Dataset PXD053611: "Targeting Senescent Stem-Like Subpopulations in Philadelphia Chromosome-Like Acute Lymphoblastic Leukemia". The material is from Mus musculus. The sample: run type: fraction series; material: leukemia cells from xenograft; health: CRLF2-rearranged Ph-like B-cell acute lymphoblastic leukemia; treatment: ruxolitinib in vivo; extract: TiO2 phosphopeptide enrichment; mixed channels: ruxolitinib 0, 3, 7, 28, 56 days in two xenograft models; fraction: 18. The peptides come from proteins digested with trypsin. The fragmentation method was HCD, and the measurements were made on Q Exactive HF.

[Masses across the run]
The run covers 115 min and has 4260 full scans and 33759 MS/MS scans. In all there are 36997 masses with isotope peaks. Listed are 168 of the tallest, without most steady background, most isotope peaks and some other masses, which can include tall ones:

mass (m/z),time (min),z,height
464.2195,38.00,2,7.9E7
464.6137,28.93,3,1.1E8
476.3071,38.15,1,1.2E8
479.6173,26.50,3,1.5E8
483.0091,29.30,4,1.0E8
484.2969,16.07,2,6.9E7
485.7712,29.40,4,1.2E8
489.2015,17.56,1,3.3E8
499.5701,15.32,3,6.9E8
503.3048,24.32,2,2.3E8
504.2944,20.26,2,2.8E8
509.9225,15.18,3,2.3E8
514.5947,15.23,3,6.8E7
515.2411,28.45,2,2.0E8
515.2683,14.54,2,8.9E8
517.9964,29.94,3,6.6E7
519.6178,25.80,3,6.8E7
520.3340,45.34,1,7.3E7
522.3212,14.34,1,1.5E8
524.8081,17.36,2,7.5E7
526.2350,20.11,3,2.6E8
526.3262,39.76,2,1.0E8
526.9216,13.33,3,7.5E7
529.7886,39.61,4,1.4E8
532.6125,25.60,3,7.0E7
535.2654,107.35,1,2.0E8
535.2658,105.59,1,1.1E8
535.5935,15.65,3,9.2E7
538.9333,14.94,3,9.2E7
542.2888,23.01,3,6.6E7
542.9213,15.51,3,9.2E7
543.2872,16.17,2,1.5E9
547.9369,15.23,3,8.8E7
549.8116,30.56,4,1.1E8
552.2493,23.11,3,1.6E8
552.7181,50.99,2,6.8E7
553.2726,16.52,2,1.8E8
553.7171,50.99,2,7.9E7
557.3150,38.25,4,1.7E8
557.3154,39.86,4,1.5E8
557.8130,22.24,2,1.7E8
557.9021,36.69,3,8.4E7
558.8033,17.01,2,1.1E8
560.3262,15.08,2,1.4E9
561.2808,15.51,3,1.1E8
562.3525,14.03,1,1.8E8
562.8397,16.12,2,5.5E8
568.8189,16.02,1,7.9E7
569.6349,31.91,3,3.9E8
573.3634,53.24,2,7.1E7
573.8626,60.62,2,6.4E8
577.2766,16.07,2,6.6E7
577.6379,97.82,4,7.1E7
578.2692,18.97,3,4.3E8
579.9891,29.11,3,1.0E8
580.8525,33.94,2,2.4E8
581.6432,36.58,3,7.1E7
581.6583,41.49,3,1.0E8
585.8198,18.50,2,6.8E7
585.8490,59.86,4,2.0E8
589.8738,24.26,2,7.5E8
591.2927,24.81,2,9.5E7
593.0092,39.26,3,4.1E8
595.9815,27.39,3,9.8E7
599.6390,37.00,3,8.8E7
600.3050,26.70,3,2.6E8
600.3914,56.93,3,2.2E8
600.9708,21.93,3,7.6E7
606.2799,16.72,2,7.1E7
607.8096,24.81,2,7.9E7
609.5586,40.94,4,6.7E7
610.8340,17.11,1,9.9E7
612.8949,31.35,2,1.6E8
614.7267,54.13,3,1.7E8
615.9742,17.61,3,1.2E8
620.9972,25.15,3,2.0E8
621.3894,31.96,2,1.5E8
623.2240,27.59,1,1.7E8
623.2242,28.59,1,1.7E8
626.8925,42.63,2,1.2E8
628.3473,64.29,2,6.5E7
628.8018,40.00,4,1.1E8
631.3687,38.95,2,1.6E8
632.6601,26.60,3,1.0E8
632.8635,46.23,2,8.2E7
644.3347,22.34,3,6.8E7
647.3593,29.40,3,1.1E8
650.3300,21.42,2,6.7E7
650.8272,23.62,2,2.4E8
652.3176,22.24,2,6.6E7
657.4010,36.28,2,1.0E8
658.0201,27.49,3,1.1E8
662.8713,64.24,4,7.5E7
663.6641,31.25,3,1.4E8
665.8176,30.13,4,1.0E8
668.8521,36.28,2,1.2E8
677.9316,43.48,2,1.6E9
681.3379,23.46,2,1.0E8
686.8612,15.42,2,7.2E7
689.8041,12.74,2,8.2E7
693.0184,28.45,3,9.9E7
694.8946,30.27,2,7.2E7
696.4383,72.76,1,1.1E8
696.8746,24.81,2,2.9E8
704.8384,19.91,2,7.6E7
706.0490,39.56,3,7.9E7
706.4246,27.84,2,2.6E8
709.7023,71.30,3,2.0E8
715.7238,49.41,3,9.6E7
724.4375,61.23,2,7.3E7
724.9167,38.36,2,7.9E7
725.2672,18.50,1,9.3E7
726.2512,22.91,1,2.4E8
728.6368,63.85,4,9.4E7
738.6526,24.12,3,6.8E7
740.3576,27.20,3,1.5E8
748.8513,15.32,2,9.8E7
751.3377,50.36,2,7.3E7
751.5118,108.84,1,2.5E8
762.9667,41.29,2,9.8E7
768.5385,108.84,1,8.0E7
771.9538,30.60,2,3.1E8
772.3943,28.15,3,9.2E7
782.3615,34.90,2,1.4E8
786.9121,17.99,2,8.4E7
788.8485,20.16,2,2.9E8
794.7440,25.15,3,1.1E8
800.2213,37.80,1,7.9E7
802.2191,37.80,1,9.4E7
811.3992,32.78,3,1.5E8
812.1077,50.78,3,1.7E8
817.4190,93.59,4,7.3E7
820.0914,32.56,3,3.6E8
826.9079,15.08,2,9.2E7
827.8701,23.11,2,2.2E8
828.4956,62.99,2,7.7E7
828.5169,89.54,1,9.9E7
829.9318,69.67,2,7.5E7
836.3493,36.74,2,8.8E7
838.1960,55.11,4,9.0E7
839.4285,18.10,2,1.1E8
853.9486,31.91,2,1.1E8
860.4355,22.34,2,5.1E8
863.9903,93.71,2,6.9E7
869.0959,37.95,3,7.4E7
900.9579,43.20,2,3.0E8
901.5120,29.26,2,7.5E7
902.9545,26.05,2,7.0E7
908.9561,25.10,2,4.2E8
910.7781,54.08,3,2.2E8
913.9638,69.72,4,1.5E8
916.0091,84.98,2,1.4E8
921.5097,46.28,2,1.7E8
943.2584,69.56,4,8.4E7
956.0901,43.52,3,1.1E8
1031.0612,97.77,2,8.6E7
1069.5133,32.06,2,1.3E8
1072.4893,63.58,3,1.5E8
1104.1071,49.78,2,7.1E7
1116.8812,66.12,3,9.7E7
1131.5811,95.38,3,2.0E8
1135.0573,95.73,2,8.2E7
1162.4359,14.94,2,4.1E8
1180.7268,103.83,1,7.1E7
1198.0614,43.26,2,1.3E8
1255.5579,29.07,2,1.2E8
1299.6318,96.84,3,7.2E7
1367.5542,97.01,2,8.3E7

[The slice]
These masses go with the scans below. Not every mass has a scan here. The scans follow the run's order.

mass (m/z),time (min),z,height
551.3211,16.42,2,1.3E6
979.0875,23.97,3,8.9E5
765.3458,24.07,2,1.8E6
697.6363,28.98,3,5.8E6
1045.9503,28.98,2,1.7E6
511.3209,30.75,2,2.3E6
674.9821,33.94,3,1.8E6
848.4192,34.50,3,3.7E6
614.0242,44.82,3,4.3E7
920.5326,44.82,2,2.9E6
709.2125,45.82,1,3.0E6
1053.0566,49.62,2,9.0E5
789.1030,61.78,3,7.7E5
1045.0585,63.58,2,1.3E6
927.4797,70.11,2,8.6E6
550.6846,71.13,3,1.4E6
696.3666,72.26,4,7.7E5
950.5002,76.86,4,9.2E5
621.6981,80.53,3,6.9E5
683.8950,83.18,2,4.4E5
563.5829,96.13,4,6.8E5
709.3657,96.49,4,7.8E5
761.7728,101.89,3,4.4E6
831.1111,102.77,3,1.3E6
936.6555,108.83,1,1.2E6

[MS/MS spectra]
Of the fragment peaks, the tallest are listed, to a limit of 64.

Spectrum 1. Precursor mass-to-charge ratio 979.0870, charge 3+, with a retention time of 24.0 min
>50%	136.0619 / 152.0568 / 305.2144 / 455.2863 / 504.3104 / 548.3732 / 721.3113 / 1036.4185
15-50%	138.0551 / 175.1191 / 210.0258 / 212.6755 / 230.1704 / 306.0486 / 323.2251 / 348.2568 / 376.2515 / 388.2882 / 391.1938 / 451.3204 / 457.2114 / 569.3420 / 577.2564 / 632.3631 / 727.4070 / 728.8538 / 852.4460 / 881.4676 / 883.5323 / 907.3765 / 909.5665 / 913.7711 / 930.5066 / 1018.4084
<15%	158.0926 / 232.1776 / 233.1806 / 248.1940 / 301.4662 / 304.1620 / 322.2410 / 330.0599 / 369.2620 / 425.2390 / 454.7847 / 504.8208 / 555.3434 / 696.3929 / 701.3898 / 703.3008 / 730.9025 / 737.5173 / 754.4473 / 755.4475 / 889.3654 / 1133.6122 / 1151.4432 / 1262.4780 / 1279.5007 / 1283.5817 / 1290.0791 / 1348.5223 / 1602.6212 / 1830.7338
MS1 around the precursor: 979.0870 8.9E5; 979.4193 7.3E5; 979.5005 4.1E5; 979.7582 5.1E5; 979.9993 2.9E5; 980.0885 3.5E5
Candidate: (tmtpro)-K(tmtpro)GDVEGS(ph)QS(ph)QDEGEGSGESER
Posterior probability: 99%
Annotated peaks:
ion	m/z
y(1)+	175.1191
y(2)+	304.1620
y(3)+	391.1938
y(5)+	577.2564
y(7)+	721.3113
y(9)+	907.3765
y(10)+	1036.4185
y(11)+	1151.4432
y(12)+	1279.5007
b(1)+	737.5173
b(1)++	369.2620
b(3)+	909.5665
b(3)++	455.2863
b(4)++	504.8208
b(5)++	569.3420
y(1)-NH3+	158.0926
y(7)-H2O+	703.3008
y(9)-H2O+	889.3654
y(10)-H2O+	1018.4084
y(12)-NH3+	1262.4780
y(13)-H3PO4+	1348.5223
b(7)-H3PO4++	632.3631
b(8)-H3PO4++	696.3929
tag ion	305.2144

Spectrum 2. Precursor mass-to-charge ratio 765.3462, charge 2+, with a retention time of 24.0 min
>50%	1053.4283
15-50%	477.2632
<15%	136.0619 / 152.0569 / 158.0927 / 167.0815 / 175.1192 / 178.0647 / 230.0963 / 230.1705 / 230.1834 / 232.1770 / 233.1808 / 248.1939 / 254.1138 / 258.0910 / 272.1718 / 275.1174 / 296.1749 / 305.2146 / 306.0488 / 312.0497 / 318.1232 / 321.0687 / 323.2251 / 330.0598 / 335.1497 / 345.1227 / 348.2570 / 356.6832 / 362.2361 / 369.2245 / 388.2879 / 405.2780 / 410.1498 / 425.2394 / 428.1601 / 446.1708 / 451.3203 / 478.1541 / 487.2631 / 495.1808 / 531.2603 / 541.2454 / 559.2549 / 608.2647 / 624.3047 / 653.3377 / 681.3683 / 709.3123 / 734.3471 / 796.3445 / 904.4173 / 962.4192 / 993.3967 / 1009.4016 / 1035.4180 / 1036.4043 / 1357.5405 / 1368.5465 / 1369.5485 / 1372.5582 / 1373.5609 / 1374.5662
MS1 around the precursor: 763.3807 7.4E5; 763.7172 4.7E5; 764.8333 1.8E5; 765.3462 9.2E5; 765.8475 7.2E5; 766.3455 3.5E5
Candidate: (tmtpro)-GDPC(cam)STIC(cam)C(cam)R
Posterior probability: 99%
Annotated peaks:
ion	m/z
y(1)+	175.1192
y(2)+	335.1497
y(3)+	495.1808
y(4)+	608.2647
y(5)+	709.3123
y(6)+	796.3445
y(8)+	1053.4283
b(1)+	362.2361
b(2)+	477.2632
b(4)+	734.3471
y(1)-NH3+	158.0927
y(2)-NH3+	318.1232
y(3)-NH3+	478.1541
y(8)-H2O+	1035.4180
y(8)-NH3+	1036.4043
b(6)-H2O+	904.4173
int PC(cam)-CO	230.0963
int PC(cam)	258.0910
int C(cam)C(cam)	321.0687
int PC(cam)S	345.1227
int PC(cam)ST	446.1708
int PC(cam)STI	559.2549
tag ion	305.2146

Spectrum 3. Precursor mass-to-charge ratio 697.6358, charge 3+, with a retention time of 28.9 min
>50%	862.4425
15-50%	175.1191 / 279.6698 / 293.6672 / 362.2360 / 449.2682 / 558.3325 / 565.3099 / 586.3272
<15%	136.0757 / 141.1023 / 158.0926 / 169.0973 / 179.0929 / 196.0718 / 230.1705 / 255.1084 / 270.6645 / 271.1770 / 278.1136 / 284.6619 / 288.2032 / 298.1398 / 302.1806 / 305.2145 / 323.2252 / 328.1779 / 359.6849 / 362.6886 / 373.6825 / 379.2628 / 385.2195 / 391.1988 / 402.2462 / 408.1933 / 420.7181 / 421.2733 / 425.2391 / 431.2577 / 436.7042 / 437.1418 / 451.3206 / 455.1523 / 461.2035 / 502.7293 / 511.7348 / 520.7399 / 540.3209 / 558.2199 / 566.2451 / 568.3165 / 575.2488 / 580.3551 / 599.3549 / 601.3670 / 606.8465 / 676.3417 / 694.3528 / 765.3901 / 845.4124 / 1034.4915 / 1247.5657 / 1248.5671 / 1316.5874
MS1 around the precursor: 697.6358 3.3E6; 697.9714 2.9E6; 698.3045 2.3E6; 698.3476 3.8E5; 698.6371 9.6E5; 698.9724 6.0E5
Candidate: (tmtpro)-GSHC(cam)S(ph)GSGDPAEYNLR
Posterior probability: 98%
Annotated peaks:
ion	m/z
y(1)+	175.1191
y(2)+	288.2032
y(3)+	402.2462
y(4)+	565.3099
y(5)+	694.3528
y(6)+	765.3901
y(7)+	862.4425
y(9)+	1034.4915
b(1)+	362.2360
b(2)+	449.2682
b(3)+	586.3272
b(3)++	293.6672
b(4)++	373.6825
y(1)-NH3+	158.0926
y(2)-NH3+	271.1770
y(3)-NH3+	385.2195
y(5)-H2O+	676.3417
y(7)-NH3+	845.4124
y(12)-H3PO4+	1247.5657
b(2)-H2O+	431.2577
b(3)-H2O+	568.3165
b(3)-H2O++	284.6619
b(5)-H3PO4++	408.1933
b(6)-H3PO4++	436.7042
b(9)-H3PO4++	566.2451
a(2)+	421.2733
a(3)+	558.3325
int PA-CO	141.1023
int PA	169.0973
int YN	278.1136
int PAE	298.1398
int YNL	391.1988
int PAEY	461.2035
int PAEYN	575.2488
imm Y	136.0757
tag ion	305.2145
y(12)-H3PO4+ M+1	1248.5671

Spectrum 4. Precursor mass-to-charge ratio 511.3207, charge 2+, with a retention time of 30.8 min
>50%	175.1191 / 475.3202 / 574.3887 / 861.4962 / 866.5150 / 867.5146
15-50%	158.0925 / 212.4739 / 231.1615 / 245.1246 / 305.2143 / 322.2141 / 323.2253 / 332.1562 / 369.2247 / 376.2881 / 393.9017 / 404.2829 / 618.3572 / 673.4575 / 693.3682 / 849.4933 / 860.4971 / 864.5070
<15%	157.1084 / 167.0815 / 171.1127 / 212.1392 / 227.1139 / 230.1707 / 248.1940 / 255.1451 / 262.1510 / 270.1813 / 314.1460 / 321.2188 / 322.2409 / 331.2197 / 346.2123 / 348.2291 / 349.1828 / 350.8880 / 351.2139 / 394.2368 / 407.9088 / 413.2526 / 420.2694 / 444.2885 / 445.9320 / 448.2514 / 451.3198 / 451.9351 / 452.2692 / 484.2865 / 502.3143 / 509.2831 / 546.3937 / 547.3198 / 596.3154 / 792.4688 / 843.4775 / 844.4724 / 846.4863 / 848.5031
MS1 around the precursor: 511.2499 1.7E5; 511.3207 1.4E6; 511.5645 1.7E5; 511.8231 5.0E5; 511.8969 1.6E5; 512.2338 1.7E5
Candidate: (tmtpro)-VAVVSSR
Posterior probability: 99%
Annotated peaks:
ion	m/z
y(1)+	175.1191
y(2)+	262.1510
y(3)+	349.1828
y(4)+	448.2514
y(5)+	547.3198
y(6)+	618.3572
b(1)+	404.2829
b(2)+	475.3202
b(3)+	574.3887
b(4)+	673.4575
y(1)-H2O+	157.1084
y(1)-NH3+	158.0925
y(2)-NH3+	245.1246
y(3)-NH3+	332.1562
a(1)+	376.2881
a(3)+	546.3937
precursor-H2O++	502.3143
int AVV	270.1813
tag ion	305.2143

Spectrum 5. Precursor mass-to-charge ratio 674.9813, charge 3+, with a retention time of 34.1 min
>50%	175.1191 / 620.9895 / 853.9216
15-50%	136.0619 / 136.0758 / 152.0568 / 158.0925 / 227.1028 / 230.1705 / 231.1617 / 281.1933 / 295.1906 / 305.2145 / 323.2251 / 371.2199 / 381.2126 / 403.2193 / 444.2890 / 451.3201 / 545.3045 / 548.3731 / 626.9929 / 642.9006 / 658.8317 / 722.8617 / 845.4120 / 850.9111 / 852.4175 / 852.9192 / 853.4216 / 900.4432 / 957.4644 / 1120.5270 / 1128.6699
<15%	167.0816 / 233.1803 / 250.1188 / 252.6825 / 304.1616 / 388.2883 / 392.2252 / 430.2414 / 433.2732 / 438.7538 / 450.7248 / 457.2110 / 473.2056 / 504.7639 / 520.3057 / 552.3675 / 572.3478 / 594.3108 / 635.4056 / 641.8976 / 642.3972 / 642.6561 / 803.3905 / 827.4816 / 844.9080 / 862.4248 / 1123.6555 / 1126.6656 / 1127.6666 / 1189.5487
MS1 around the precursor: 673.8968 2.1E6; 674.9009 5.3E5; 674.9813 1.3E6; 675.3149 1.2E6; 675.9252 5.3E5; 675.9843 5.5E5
Candidate: (tmtpro)-RQM(ox)S(ph)YGPEEQLER
Posterior probability: 99%
Annotated peaks:
ion	m/z
y(1)+	175.1191
y(2)+	304.1616
y(4)+	545.3045
y(6)+	803.3905
y(7)+	900.4432
y(7)++	450.7248
y(8)+	957.4644
y(9)+	1120.5270
b(1)++	231.1617
b(2)++	295.1906
y(1)-NH3+	158.0925
y(10)-H3PO4+	1189.5487
b(2)-NH3+	572.3478
b(4)-H3PO4++	403.2193
imm Y	136.0758
tag ion	305.2145

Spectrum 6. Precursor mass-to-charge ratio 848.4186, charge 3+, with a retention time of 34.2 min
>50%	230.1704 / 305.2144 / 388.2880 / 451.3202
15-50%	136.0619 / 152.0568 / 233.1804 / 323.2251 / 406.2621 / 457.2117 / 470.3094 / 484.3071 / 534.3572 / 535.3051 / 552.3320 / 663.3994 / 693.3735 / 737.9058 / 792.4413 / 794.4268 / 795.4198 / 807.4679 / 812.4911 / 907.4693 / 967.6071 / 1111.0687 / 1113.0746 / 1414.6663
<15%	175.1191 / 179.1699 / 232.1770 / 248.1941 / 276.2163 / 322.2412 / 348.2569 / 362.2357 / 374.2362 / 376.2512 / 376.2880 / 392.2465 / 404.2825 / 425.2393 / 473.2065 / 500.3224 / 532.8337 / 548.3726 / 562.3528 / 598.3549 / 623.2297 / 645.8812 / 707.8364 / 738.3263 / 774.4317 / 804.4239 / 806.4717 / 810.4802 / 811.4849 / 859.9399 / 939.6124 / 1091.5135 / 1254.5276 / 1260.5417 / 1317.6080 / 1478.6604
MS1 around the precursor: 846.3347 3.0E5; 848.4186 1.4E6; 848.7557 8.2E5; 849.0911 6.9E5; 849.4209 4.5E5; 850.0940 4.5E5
Candidate: (tmtpro)-TEK(tmtpro)PPES(ph)DDEEM(ox)K(tmtpro)
Posterior probability: 99%
Annotated peaks:
ion	m/z
y(1)+	451.3202
y(2)+	598.3549
b(1)+	406.2621
b(2)+	535.3051
b(3)+	967.6071
b(3)++	484.3071
b(4)++	532.8337
b(6)++	645.8812
y(2)-CH4SO+	534.3572
y(3)-CH4SO+	663.3994
y(4)-CH4SO+	792.4413
y(5)-CH4SO+	907.4693
y(10)-H3PO4+	1478.6604
b(8)-H3PO4++	737.9058
b(9)-H3PO4++	795.4198
b(10)-H3PO4++	859.9399
a(3)+	939.6124
tag ion	305.2144

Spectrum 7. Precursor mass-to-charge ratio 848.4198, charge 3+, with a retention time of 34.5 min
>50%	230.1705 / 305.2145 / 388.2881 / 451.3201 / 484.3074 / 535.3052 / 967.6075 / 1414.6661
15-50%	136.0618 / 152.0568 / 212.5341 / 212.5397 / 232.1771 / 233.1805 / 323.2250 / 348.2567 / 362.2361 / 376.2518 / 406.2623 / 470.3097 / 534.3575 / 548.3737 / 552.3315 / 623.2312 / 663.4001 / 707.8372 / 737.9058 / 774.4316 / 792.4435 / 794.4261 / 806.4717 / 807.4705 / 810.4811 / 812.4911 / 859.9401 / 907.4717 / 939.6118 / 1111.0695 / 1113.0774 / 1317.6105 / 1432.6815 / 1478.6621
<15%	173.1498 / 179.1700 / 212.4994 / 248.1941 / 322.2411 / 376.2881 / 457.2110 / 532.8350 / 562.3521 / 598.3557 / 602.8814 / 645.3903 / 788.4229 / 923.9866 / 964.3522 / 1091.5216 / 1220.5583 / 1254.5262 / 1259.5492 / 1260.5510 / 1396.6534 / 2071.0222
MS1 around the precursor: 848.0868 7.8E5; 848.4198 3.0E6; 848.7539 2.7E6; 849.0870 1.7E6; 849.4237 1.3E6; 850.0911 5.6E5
The same precursor as scan 6 and at about the same time. Recurring here: that scan's b(1)+, b(2)+, b(3)+, b(3)++, b(4)++, y(1)+ and y(2)+.
Candidate: (tmtpro)-TEK(tmtpro)PPES(ph)DDEEM(ox)K(tmtpro)
Posterior probability: 99%
Annotated peaks:
ion	m/z
y(1)+	451.3201
y(2)+	598.3557
b(1)+	406.2623
b(2)+	535.3052
b(3)+	967.6075
b(3)++	484.3074
b(4)++	532.8350
y(2)-CH4SO+	534.3575
y(3)-CH4SO+	663.4001
y(4)-CH4SO+	792.4435
y(5)-CH4SO+	907.4717
y(10)-H3PO4+	1478.6621
b(8)-H3PO4++	737.9058
b(10)-H3PO4++	859.9401
a(3)+	939.6118
tag ion	305.2145

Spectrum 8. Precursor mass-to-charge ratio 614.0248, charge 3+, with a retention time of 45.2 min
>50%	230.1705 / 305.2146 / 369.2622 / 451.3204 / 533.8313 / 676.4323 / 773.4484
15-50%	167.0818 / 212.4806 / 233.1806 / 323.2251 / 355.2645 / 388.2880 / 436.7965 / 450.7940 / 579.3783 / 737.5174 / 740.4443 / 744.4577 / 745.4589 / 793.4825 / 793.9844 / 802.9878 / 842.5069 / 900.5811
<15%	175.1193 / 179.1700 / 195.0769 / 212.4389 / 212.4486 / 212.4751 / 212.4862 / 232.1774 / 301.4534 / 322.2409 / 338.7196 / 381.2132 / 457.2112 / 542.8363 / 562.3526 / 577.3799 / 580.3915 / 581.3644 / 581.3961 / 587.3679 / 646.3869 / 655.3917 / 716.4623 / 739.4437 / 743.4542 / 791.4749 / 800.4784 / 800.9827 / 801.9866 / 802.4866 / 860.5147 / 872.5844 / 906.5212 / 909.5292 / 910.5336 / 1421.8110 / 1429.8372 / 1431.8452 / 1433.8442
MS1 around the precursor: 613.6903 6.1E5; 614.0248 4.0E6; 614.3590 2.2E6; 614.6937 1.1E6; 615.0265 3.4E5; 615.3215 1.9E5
Candidate: (tmtpro)-K(tmtpro)YPS(ph)PQK(tmtpro)
Posterior probability: 95%
Annotated peaks:
ion	m/z
y(1)+	451.3204
y(2)+	579.3783
y(3)+	676.4323
y(3)++	338.7196
b(1)+	737.5174
b(1)++	369.2622
b(2)+	900.5811
b(2)++	450.7940
y(2)-NH3+	562.3526
y(4)-H3PO4+	745.4589
y(5)-H3PO4+	842.5069
b(4)-H3PO4++	533.8313
b(6)-H3PO4++	646.3869
a(2)+	872.5844
precursor-H3PO4+++	581.3644
tag ion	305.2146

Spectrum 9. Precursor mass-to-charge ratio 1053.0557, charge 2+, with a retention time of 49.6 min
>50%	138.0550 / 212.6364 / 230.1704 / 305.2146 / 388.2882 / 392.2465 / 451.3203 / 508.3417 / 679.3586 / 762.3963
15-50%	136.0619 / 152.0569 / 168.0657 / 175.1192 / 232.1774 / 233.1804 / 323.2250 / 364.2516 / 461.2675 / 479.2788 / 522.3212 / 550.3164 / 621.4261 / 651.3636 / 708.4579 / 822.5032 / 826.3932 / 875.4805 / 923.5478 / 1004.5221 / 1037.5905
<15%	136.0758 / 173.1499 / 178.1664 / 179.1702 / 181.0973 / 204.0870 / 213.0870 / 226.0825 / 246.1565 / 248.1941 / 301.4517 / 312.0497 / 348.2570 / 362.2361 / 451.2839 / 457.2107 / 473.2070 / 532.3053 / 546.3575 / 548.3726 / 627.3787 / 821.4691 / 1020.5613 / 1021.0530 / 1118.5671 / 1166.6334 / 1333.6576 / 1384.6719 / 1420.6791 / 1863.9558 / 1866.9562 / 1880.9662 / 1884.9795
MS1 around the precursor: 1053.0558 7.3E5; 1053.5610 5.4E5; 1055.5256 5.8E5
Candidate: (tmtpro)-SSAEM(ox)IENTNSLGK(tmtpro)
Posterior probability: 99%
Annotated peaks:
ion	m/z
y(1)+	451.3203
y(2)+	508.3417
y(3)+	621.4261
y(4)+	708.4579
y(5)+	822.5032
y(6)+	923.5478
y(7)+	1037.5905
y(8)+	1166.6334
b(1)+	392.2465
b(2)+	479.2788
b(3)+	550.3164
b(4)+	679.3586
b(5)+	826.3932
y(7)-NH3+	1020.5613
b(2)-H2O+	461.2675
b(3)-H2O+	532.3053
b(5)-CH4SO+	762.3963
b(6)-CH4SO+	875.4805
b(7)-CH4SO+	1004.5221
b(8)-CH4SO+	1118.5671
b(10)-CH4SO+	1333.6576
b(11)-CH4SO+	1420.6791
a(1)+	364.2516
a(2)+	451.2839
a(3)+	522.3212
a(4)+	651.3636
precursor-CH4SO++	1021.0530
tag ion	305.2146

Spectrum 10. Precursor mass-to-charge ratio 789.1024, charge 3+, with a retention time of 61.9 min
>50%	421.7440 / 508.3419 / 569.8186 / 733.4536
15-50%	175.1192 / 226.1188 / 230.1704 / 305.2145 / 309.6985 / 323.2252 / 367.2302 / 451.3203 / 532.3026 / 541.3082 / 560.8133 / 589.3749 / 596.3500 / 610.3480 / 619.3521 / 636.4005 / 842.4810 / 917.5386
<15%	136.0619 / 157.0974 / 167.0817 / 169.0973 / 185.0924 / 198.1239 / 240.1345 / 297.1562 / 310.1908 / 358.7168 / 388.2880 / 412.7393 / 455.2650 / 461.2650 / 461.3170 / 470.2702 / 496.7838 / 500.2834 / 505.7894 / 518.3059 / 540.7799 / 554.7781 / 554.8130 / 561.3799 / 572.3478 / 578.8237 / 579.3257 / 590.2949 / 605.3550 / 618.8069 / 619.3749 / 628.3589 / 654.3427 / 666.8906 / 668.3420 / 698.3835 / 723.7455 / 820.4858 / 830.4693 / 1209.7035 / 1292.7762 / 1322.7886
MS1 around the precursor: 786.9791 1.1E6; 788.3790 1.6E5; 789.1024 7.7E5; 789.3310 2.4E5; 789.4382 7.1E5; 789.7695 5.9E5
Candidate: (tmtpro)-RGAPSS(ph)PAAGVLPSPQGK(tmtpro)
Posterior probability: 90%
Lower-ranked matches: (tmtpro)-RGAPS(ph)SPAAGVLPSPQGK(tmtpro) (confidence 10%)
Annotated peaks for the first candidate:
ion	m/z
y(1)+	451.3203
y(2)+	508.3419
y(3)+	636.4005
y(4)+	733.4536
y(4)++	367.2302
y(5)+	820.4858
y(6)+	917.5386
b(1)+	461.3170
b(3)+	589.3749
b(8)++	554.7781
b(9)++	590.2949
b(10)++	618.8069
b(11)++	668.3420
y(3)-NH3+	619.3749
y(3)-NH3++	310.1908
y(4)-NH3++	358.7168
b(3)-NH3+	572.3478
b(6)-H3PO4+	842.4810
b(6)-H3PO4++	421.7440
b(7)-H3PO4++	470.2702
b(8)-H3PO4++	505.7894
b(9)-H3PO4++	541.3082
b(10)-H3PO4++	569.8186
b(11)-H3PO4++	619.3521
a(3)+	561.3799
int GV	157.0974
int PS-H2O	167.0817
int AP	169.0973
int PS	185.0924
int PQ-CO	198.1239
int PQ	226.1188
int PAA	240.1345
int PAAG	297.1562
tag ion	305.2145

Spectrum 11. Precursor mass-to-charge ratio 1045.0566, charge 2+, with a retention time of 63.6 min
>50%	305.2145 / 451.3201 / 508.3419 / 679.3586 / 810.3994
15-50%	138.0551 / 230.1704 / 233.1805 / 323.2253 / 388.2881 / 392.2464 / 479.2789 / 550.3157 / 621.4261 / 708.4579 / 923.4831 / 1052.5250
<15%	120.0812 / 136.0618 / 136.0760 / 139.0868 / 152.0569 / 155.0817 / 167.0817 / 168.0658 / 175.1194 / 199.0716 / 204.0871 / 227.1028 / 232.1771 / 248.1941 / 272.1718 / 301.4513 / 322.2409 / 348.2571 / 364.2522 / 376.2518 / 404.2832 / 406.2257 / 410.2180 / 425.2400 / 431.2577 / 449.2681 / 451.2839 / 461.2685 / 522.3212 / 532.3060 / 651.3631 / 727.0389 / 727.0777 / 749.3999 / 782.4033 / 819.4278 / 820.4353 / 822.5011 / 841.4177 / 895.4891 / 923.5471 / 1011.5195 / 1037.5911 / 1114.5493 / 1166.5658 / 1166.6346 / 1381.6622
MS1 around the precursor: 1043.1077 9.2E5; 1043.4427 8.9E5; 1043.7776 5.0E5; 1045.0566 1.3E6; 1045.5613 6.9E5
Against scan 9, this peptide measures about 16.00 Da lighter. Shared peaks include that scan's y(1)+, y(2)+, y(3)+, y(4)+, y(5)+, y(6)+, y(7)+ and y(8)+. Moved by the same mass: scan 9's b(5)+ to 810.3994.
Candidate: (tmtpro)-SSAEMIENTNSLGK(tmtpro)
Posterior probability: 99%
Annotated peaks:
ion	m/z
y(1)+	451.3201
y(2)+	508.3419
y(3)+	621.4261
y(4)+	708.4579
y(5)+	822.5011
y(6)+	923.5471
y(7)+	1037.5911
y(8)+	1166.6346
b(1)+	392.2464
b(2)+	479.2789
b(3)+	550.3157
b(4)+	679.3586
b(5)+	810.3994
b(6)+	923.4831
b(7)+	1052.5250
b(8)+	1166.5658
b(10)+	1381.6622
b(2)-H2O+	461.2685
b(3)-H2O+	532.3060
a(1)+	364.2522
a(2)+	451.2839
a(3)+	522.3212
a(4)+	651.3631
a(5)+	782.4033
a(6)+	895.4891
tag ion	305.2145

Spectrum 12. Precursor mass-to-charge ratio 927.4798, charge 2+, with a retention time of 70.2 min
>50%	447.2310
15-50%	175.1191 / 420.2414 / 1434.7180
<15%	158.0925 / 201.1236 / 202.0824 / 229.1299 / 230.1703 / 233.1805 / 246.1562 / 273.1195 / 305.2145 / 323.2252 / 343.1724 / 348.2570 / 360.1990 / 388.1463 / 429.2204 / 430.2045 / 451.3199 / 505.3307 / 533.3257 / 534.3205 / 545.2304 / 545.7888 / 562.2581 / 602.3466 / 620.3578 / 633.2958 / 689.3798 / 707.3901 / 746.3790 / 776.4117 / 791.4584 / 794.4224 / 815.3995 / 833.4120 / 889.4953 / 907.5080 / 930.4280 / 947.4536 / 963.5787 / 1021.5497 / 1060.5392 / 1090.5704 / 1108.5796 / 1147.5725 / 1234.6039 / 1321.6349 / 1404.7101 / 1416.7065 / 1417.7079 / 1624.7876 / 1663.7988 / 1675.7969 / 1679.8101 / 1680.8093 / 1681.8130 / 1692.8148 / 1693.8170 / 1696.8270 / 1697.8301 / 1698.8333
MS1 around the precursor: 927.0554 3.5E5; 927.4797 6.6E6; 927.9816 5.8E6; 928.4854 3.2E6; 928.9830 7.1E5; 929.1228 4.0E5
Candidate: (tmtpro)-DISSSLNSLADSNAR
Posterior probability: 99%
Annotated peaks:
ion	m/z
y(1)+	175.1191
y(2)+	246.1562
y(3)+	360.1990
y(4)+	447.2310
y(5)+	562.2581
y(6)+	633.2958
y(7)+	746.3790
y(8)+	833.4120
y(9)+	947.4536
y(10)+	1060.5392
y(11)+	1147.5725
y(12)+	1234.6039
y(13)+	1321.6349
y(14)+	1434.7180
b(1)+	420.2414
b(2)+	533.3257
b(3)+	620.3578
b(4)+	707.3901
b(5)+	794.4224
b(6)+	907.5080
b(7)+	1021.5497
b(8)+	1108.5796
y(1)-NH3+	158.0925
y(2)-NH3+	229.1299
y(3)-NH3+	343.1724
y(4)-H2O+	429.2204
y(4)-NH3+	430.2045
y(5)-NH3+	545.2304
y(8)-H2O+	815.3995
y(9)-NH3+	930.4280
y(14)-H2O+	1416.7065
b(3)-H2O+	602.3466
b(4)-H2O+	689.3798
b(5)-H2O+	776.4117
b(6)-H2O+	889.4953
b(8)-H2O+	1090.5704
a(2)+	505.3307
int IS	201.1236
int NS	202.0824
int SNA	273.1195
int ADSN	388.1463
tag ion	305.2145
y(14)-H2O+ M+1	1417.7079

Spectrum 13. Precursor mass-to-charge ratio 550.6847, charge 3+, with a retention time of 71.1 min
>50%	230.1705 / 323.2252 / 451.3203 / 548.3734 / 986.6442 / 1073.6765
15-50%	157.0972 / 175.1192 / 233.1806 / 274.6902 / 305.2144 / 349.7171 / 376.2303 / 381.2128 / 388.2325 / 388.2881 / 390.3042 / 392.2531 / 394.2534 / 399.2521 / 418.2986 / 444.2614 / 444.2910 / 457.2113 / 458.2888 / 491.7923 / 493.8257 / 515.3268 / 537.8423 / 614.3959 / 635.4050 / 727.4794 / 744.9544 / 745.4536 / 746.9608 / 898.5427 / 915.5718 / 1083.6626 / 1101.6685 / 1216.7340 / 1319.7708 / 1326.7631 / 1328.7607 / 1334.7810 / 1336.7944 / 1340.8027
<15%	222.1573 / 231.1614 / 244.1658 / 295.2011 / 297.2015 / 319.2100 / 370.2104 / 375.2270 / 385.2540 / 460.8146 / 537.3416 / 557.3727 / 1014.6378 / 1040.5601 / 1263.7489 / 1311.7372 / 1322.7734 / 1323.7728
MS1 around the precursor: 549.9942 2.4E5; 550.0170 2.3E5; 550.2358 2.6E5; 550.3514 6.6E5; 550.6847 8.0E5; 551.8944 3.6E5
Candidate: (tmtpro)-IRGINGVSPK(tmtpro) picked at isotope +1
Posterior probability: 98%
Annotated peaks:
ion	m/z
y(1)+	451.3203
y(2)+	548.3734
y(2)++	274.6902
y(3)+	635.4050
b(1)+	418.2986
b(6)+	915.5718
b(6)++	458.2888
b(7)+	1014.6378
b(8)+	1101.6685
b(2)-NH3+	557.3727
b(3)-NH3+	614.3959
b(4)-NH3+	727.4794
b(6)-NH3+	898.5427
b(8)-H2O+	1083.6626
a(1)+	390.3042
a(7)+	986.6442
a(8)+	1073.6765
tag ion	305.2144

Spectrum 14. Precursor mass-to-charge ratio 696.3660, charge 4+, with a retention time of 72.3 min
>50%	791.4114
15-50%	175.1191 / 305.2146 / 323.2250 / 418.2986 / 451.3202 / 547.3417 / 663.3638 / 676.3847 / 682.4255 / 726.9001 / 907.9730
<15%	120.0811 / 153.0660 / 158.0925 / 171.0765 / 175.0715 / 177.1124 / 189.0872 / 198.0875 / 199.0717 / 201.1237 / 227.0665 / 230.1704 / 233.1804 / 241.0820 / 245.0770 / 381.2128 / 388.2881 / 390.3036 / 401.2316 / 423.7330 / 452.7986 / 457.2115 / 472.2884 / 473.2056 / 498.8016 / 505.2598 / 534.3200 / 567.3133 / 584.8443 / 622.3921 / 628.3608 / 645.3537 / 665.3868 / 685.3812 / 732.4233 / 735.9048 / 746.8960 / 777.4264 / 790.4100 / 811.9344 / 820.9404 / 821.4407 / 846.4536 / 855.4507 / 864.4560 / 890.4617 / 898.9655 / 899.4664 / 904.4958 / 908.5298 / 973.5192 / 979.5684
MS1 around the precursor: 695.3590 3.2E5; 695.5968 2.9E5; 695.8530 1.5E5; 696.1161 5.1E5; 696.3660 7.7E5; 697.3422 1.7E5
Candidate: (tmtpro)-LEEDISSSM(ox)TNSTAASRPPVTLR
Posterior probability: 90%
Annotated peaks:
ion	m/z
y(1)+	175.1191
y(6)+	682.4255
y(9)++	498.8016
y(10)++	534.3200
y(11)++	584.8443
y(12)++	628.3608
y(13)++	685.3812
y(14)++	735.9048
b(1)+	418.2986
b(2)+	547.3417
b(3)+	676.3847
b(4)+	791.4114
b(5)+	904.4958
y(1)-NH3+	158.0925
y(8)-NH3+	908.5298
y(9)-NH3+	979.5684
y(14)-H2O++	726.9001
b(6)-H2O+	973.5192
a(1)+	390.3036
int ST-H2O	171.0765
int SS	175.0715
int ST	189.0872
int IS	201.1237
int ED-H2O	227.0665
int ED	245.0770
tag ion	305.2146

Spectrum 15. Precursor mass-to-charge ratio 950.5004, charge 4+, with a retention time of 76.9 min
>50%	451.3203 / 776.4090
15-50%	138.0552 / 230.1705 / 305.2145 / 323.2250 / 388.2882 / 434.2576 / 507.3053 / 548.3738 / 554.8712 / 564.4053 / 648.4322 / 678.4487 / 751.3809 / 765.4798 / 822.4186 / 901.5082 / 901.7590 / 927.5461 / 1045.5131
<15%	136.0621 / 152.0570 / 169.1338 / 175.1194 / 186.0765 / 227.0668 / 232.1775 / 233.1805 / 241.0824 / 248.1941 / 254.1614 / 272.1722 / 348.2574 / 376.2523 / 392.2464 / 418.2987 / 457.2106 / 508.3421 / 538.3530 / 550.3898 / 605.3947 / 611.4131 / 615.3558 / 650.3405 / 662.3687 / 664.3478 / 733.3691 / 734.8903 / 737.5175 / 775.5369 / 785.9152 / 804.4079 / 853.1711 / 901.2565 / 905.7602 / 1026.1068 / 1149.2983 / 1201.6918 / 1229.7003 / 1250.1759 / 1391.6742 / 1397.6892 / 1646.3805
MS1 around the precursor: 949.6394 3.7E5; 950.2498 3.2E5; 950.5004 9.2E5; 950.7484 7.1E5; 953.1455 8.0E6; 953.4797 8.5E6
Candidate: (tmtpro)-ETESAPGS(ph)PRAVT(ph)PVPTK(tmtpro)TEEVSNLK(tmtpro) picked at isotope +2
Posterior probability: 85%
Annotated peaks:
ion	m/z
y(1)+	451.3203
y(2)+	564.4053
y(3)+	678.4487
y(4)+	765.4798
y(11)++	927.5461
b(1)+	434.2576
b(3)+	664.3478
b(4)+	751.3809
b(5)+	822.4186
b(4)-H2O+	733.3691
b(5)-H2O+	804.4079
b(8)-H3PO4+	1045.5131
b(12)-H3PO4++	734.8903
a(2)+	507.3053
tag ion	305.2145

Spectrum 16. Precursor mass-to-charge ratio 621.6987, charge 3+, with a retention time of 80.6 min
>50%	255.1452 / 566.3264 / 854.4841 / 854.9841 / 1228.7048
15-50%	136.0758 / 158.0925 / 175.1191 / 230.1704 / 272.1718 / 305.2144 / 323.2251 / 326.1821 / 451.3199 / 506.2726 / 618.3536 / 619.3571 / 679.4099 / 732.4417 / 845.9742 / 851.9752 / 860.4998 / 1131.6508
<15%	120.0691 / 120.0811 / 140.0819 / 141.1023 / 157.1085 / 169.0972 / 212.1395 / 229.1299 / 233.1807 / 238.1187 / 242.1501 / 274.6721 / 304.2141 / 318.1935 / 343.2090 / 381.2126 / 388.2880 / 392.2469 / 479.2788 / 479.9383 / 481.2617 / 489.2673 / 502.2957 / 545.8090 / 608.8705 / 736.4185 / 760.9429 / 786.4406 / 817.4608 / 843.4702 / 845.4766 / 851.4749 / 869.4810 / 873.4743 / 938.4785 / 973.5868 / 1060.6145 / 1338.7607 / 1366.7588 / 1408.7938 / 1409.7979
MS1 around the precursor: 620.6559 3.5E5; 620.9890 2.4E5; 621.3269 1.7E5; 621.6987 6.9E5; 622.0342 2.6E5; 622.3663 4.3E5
Candidate: (tmtpro)-SSRPASLQILYAPR
Posterior probability: 99%
Annotated peaks:
ion	m/z
y(1)+	175.1191
y(2)+	272.1718
y(3)+	343.2090
y(4)+	506.2726
y(5)+	619.3571
y(7)+	860.4998
y(8)+	973.5868
y(9)+	1060.6145
y(11)+	1228.7048
y(13)++	736.4185
b(1)+	392.2469
b(2)+	479.2788
b(3)++	318.1935
b(7)++	502.2957
b(8)+	1131.6508
b(8)++	566.3264
b(10)++	679.4099
b(11)++	760.9429
y(1)-H2O+	157.1085
y(1)-NH3+	158.0925
y(2)-NH3+	255.1452
y(3)-NH3+	326.1821
y(7)-NH3+	843.4702
b(3)-NH3+	618.3536
b(5)-NH3+	786.4406
b(6)-NH3+	873.4743
int PA-CO	141.1023
int PA	169.0972
int LQ	242.1501
imm Y	136.0758
tag ion	305.2144

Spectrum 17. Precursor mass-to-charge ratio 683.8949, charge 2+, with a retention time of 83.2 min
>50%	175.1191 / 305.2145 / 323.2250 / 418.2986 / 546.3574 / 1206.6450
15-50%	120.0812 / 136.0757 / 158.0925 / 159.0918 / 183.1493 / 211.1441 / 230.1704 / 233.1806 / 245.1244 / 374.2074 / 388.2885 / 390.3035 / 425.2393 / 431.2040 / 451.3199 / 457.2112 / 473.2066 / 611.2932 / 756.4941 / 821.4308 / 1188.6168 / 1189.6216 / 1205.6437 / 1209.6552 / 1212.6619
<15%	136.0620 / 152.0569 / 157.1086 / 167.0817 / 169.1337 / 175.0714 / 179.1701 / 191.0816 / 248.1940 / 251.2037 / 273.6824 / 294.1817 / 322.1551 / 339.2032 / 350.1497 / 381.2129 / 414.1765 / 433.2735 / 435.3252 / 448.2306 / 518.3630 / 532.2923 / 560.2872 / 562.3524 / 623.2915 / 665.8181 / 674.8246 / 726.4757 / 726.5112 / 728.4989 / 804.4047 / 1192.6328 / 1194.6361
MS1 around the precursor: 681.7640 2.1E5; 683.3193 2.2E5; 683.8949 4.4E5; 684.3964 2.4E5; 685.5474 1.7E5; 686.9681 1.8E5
Candidate: (tmtpro)-LQPIYWSR
Posterior probability: 95%
Annotated peaks:
ion	m/z
y(1)+	175.1191
y(3)+	448.2306
y(4)+	611.2932
y(6)+	821.4308
b(1)+	418.2986
b(2)+	546.3574
b(4)+	756.4941
y(1)-H2O+	157.1086
y(1)-NH3+	158.0925
y(2)-NH3+	245.1244
y(3)-NH3+	431.2040
y(6)-NH3+	804.4047
a(1)+	390.3035
a(2)+	518.3630
a(4)+	728.4989
int QPI	339.2032
int PIY	374.2074
int PIYW	560.2872
imm Y	136.0757
imm W	159.0918
tag ion	305.2145

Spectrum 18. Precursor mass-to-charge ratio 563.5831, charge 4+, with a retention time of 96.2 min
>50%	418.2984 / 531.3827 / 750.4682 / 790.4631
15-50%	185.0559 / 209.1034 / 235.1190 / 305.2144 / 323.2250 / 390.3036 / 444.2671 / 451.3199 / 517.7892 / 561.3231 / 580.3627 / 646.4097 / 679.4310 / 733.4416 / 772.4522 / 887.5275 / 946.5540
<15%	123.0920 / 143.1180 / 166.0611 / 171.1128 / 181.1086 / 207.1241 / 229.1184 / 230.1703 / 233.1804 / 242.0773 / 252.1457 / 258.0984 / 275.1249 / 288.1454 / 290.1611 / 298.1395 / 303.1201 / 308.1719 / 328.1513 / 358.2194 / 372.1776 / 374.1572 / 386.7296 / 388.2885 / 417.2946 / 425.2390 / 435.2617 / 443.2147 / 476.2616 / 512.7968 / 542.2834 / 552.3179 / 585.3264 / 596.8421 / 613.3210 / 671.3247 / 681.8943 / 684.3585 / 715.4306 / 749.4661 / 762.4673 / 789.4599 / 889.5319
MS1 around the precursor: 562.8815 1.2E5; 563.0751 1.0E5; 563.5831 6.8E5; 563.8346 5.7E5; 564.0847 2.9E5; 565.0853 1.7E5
Candidate: (tmtpro)-LIDSGVGLAPHHAVEK(tmtpro)
Posterior probability: 99%
Annotated peaks:
ion	m/z
y(1)+	451.3199
y(2)+	580.3627
y(3)+	679.4310
y(4)+	750.4682
y(5)+	887.5275
y(5)++	444.2671
y(6)++	512.7968
y(7)++	561.3231
y(8)++	596.8421
y(10)++	681.8943
b(1)+	418.2984
b(2)+	531.3827
b(3)+	646.4097
b(4)+	733.4416
b(5)+	790.4631
b(6)+	889.5319
b(7)+	946.5540
y(5)-H2O++	435.2617
y(7)-H2O++	552.3179
b(4)-H2O+	715.4306
b(5)-H2O+	772.4522
a(1)+	390.3036
a(5)+	762.4673
int GL-CO	143.1180
int GL	171.1128
int HA-CO	181.1086
int PH-CO	207.1241
int HA	209.1034
int ID	229.1184
int PH	235.1190
int HH	275.1249
int HAV	308.1719
int PHH	372.1776
int APHH	443.2147
int PHHAV	542.2834
int PHHAVE	671.3247
tag ion	305.2144

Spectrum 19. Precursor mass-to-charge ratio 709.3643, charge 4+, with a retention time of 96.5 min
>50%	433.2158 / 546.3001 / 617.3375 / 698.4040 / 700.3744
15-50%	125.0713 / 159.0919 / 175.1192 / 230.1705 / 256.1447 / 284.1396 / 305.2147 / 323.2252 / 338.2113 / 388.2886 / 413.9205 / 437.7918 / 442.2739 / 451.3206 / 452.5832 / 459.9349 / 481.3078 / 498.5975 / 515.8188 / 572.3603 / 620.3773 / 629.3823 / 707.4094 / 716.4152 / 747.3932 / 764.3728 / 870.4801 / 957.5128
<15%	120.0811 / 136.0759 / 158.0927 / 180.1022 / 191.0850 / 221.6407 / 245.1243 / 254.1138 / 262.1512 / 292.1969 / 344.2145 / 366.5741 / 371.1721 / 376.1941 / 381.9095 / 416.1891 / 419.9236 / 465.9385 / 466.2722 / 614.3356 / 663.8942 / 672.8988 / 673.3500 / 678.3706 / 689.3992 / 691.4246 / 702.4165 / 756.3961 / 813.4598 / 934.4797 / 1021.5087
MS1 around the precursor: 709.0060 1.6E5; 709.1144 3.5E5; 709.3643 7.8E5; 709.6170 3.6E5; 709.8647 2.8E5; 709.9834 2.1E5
Candidate: (tmtpro)-HK(tmtpro)SS(ph)LNSSPWSGLM(ox)ALGNSR picked at isotope +1
Posterior probability: 95%
Lower-ranked matches: (tmtpro)-HK(tmtpro)S(ph)SLNSSPWSGLM(ox)ALGNSR picked at isotope +1 (confidence 5%)
Annotated peaks for the first candidate:
ion	m/z
y(1)+	175.1192
y(2)+	262.1512
y(3)+	376.1941
y(4)+	433.2158
y(5)+	546.3001
y(6)+	617.3375
y(7)+	764.3728
y(9)+	934.4797
y(10)+	1021.5087
b(1)+	442.2739
b(1)++	221.6407
b(2)++	437.7918
b(2)+++	292.1969
b(3)++	481.3078
b(6)++	678.3706
b(6)+++	452.5832
y(1)-NH3+	158.0927
y(2)-NH3+	245.1243
y(4)-NH3+	416.1891
y(7)-CH4SO+	700.3744
y(8)-CH4SO+	813.4598
y(9)-CH4SO+	870.4801
y(10)-CH4SO+	957.5128
b(4)-H3PO4++	515.8188
b(5)-H3PO4++	572.3603
b(6)-H3PO4++	629.3823
b(7)-H3PO4++	672.8988
b(8)-H3PO4++	716.4152
b(8)-H2O++	756.3961
int PW-CO	256.1447
int PW	284.1396
int SPW	371.1721
imm W	159.0919
tag ion	305.2147

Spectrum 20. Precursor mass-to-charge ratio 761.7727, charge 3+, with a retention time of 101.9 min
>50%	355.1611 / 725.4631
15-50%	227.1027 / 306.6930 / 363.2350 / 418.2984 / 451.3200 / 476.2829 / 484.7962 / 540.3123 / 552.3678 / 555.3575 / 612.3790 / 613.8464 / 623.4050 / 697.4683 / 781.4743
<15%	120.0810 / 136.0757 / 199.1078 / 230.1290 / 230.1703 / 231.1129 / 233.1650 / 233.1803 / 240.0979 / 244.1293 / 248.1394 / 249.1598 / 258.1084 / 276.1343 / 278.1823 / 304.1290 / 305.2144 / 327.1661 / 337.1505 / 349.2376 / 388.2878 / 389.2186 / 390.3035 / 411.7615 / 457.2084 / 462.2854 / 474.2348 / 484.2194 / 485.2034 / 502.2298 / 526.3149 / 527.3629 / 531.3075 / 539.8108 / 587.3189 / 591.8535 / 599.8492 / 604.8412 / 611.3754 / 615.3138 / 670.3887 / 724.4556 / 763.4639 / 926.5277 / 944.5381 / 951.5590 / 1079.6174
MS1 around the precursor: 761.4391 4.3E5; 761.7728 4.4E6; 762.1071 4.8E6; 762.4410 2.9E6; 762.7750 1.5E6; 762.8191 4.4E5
Candidate: (tmtpro)-LHGLPEQFLYGTATK(tmtpro)
Posterior probability: 99%
Annotated peaks:
ion	m/z
y(1)+	451.3200
y(2)+	552.3678
y(3)+	623.4050
y(4)+	724.4556
y(5)+	781.4743
y(6)+	944.5381
b(1)+	418.2984
b(2)+	555.3575
b(2)++	278.1823
b(3)+	612.3790
b(3)++	306.6930
b(4)+	725.4631
b(4)++	363.2350
b(5)++	411.7615
b(6)+	951.5590
b(6)++	476.2829
b(7)+	1079.6174
b(7)++	540.3123
b(8)++	613.8464
b(9)++	670.3887
y(5)-H2O+	763.4639
y(6)-H2O+	926.5277
b(7)-H2O++	531.3075
b(8)-H2O++	604.8412
a(1)+	390.3035
a(2)+	527.3629
a(4)+	697.4683
int PE-CO	199.1078
int PE	227.1027
int EQ-H2O	240.0979
int QF-CO	248.1394
int EQ	258.1084
int QF	276.1343
int PEQ-H2O	337.1505
int PEQ	355.1611
int QFL	389.2186
int PEQF	502.2298
int PEQFL	615.3138
imm F	120.0810
imm Y	136.0757
tag ion	305.2144

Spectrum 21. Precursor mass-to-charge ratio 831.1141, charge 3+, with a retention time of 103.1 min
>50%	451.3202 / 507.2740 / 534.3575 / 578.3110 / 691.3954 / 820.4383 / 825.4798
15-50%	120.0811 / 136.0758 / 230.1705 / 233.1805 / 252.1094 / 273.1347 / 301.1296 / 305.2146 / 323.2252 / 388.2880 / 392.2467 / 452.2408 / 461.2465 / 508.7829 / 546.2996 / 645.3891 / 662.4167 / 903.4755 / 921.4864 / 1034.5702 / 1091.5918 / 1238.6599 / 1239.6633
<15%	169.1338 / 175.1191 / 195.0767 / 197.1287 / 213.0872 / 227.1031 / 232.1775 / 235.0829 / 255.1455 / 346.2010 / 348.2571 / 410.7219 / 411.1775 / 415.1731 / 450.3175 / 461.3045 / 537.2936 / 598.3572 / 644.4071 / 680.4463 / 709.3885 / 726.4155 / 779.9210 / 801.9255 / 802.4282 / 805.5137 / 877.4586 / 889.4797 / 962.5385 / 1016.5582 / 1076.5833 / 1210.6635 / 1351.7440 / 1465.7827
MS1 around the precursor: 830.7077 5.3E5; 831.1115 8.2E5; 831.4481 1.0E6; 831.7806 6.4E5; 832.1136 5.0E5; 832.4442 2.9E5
Candidate: (tmtpro)-SDALETLGFLNHYQM(ox)K(tmtpro)
Posterior probability: 99%
Annotated peaks:
ion	m/z
y(1)+	451.3202
y(2)+	598.3572
y(3)+	726.4155
y(4)+	889.4797
b(1)+	392.2467
b(2)+	507.2740
b(3)+	578.3110
b(4)+	691.3954
b(5)+	820.4383
b(6)+	921.4864
b(7)+	1034.5702
b(8)+	1091.5918
b(9)+	1238.6599
b(10)+	1351.7440
b(11)+	1465.7827
b(12)++	801.9255
y(2)-CH4SO+	534.3575
y(3)-CH4SO+	662.4167
y(3)-NH3+	709.3885
y(4)-CH4SO+	825.4798
y(5)-CH4SO+	962.5385
y(6)-CH4SO+	1076.5833
b(5)-H2O+	802.4282
b(6)-H2O+	903.4755
b(7)-H2O+	1016.5582
a(9)+	1210.6635
int NH	252.1094
int HY-CO	273.1347
int HY	301.1296
int NHY	415.1731
imm F	120.0811
imm Y	136.0758
tag ion	305.2146
b(9)+ M+1	1239.6633

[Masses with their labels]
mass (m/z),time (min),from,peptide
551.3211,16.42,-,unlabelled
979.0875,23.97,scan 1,(tmtpro)-K(tmtpro)GDVEGS(ph)QS(ph)QDEGEGSGESER
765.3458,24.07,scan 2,(tmtpro)-GDPC(cam)STIC(cam)C(cam)R
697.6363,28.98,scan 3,(tmtpro)-GSHC(cam)S(ph)GSGDPAEYNLR
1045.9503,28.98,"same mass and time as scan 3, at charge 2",(tmtpro)-GSHC(cam)S(ph)GSGDPAEYNLR
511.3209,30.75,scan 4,(tmtpro)-VAVVSSR
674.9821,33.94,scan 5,(tmtpro)-RQM(ox)S(ph)YGPEEQLER
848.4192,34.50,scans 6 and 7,(tmtpro)-TEK(tmtpro)PPES(ph)DDEEM(ox)K(tmtpro)
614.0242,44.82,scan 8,(tmtpro)-K(tmtpro)YPS(ph)PQK(tmtpro)
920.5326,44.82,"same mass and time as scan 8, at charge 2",(tmtpro)-K(tmtpro)YPS(ph)PQK(tmtpro)
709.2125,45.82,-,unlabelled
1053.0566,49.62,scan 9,(tmtpro)-SSAEM(ox)IENTNSLGK(tmtpro)
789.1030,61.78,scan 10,(tmtpro)-RGAPSS(ph)PAAGVLPSPQGK(tmtpro) (site uncertain)
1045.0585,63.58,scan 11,(tmtpro)-SSAEMIENTNSLGK(tmtpro)
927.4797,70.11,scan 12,(tmtpro)-DISSSLNSLADSNAR
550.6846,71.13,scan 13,(tmtpro)-IRGINGVSPK(tmtpro) picked at isotope +1
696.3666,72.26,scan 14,(tmtpro)-LEEDISSSM(ox)TNSTAASRPPVTLR
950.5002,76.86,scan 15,(tmtpro)-ETESAPGS(ph)PRAVT(ph)PVPTK(tmtpro)TEEVSNLK(tmtpro) picked at isotope +2
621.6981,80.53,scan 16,(tmtpro)-SSRPASLQILYAPR
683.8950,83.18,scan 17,(tmtpro)-LQPIYWSR
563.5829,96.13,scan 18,(tmtpro)-LIDSGVGLAPHHAVEK(tmtpro)
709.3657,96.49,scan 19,(tmtpro)-HK(tmtpro)SS(ph)LNSSPWSGLM(ox)ALGNSR picked at isotope +1 (site uncertain)
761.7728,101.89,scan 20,(tmtpro)-LHGLPEQFLYGTATK(tmtpro)
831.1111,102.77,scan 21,(tmtpro)-SDALETLGFLNHYQM(ox)K(tmtpro)
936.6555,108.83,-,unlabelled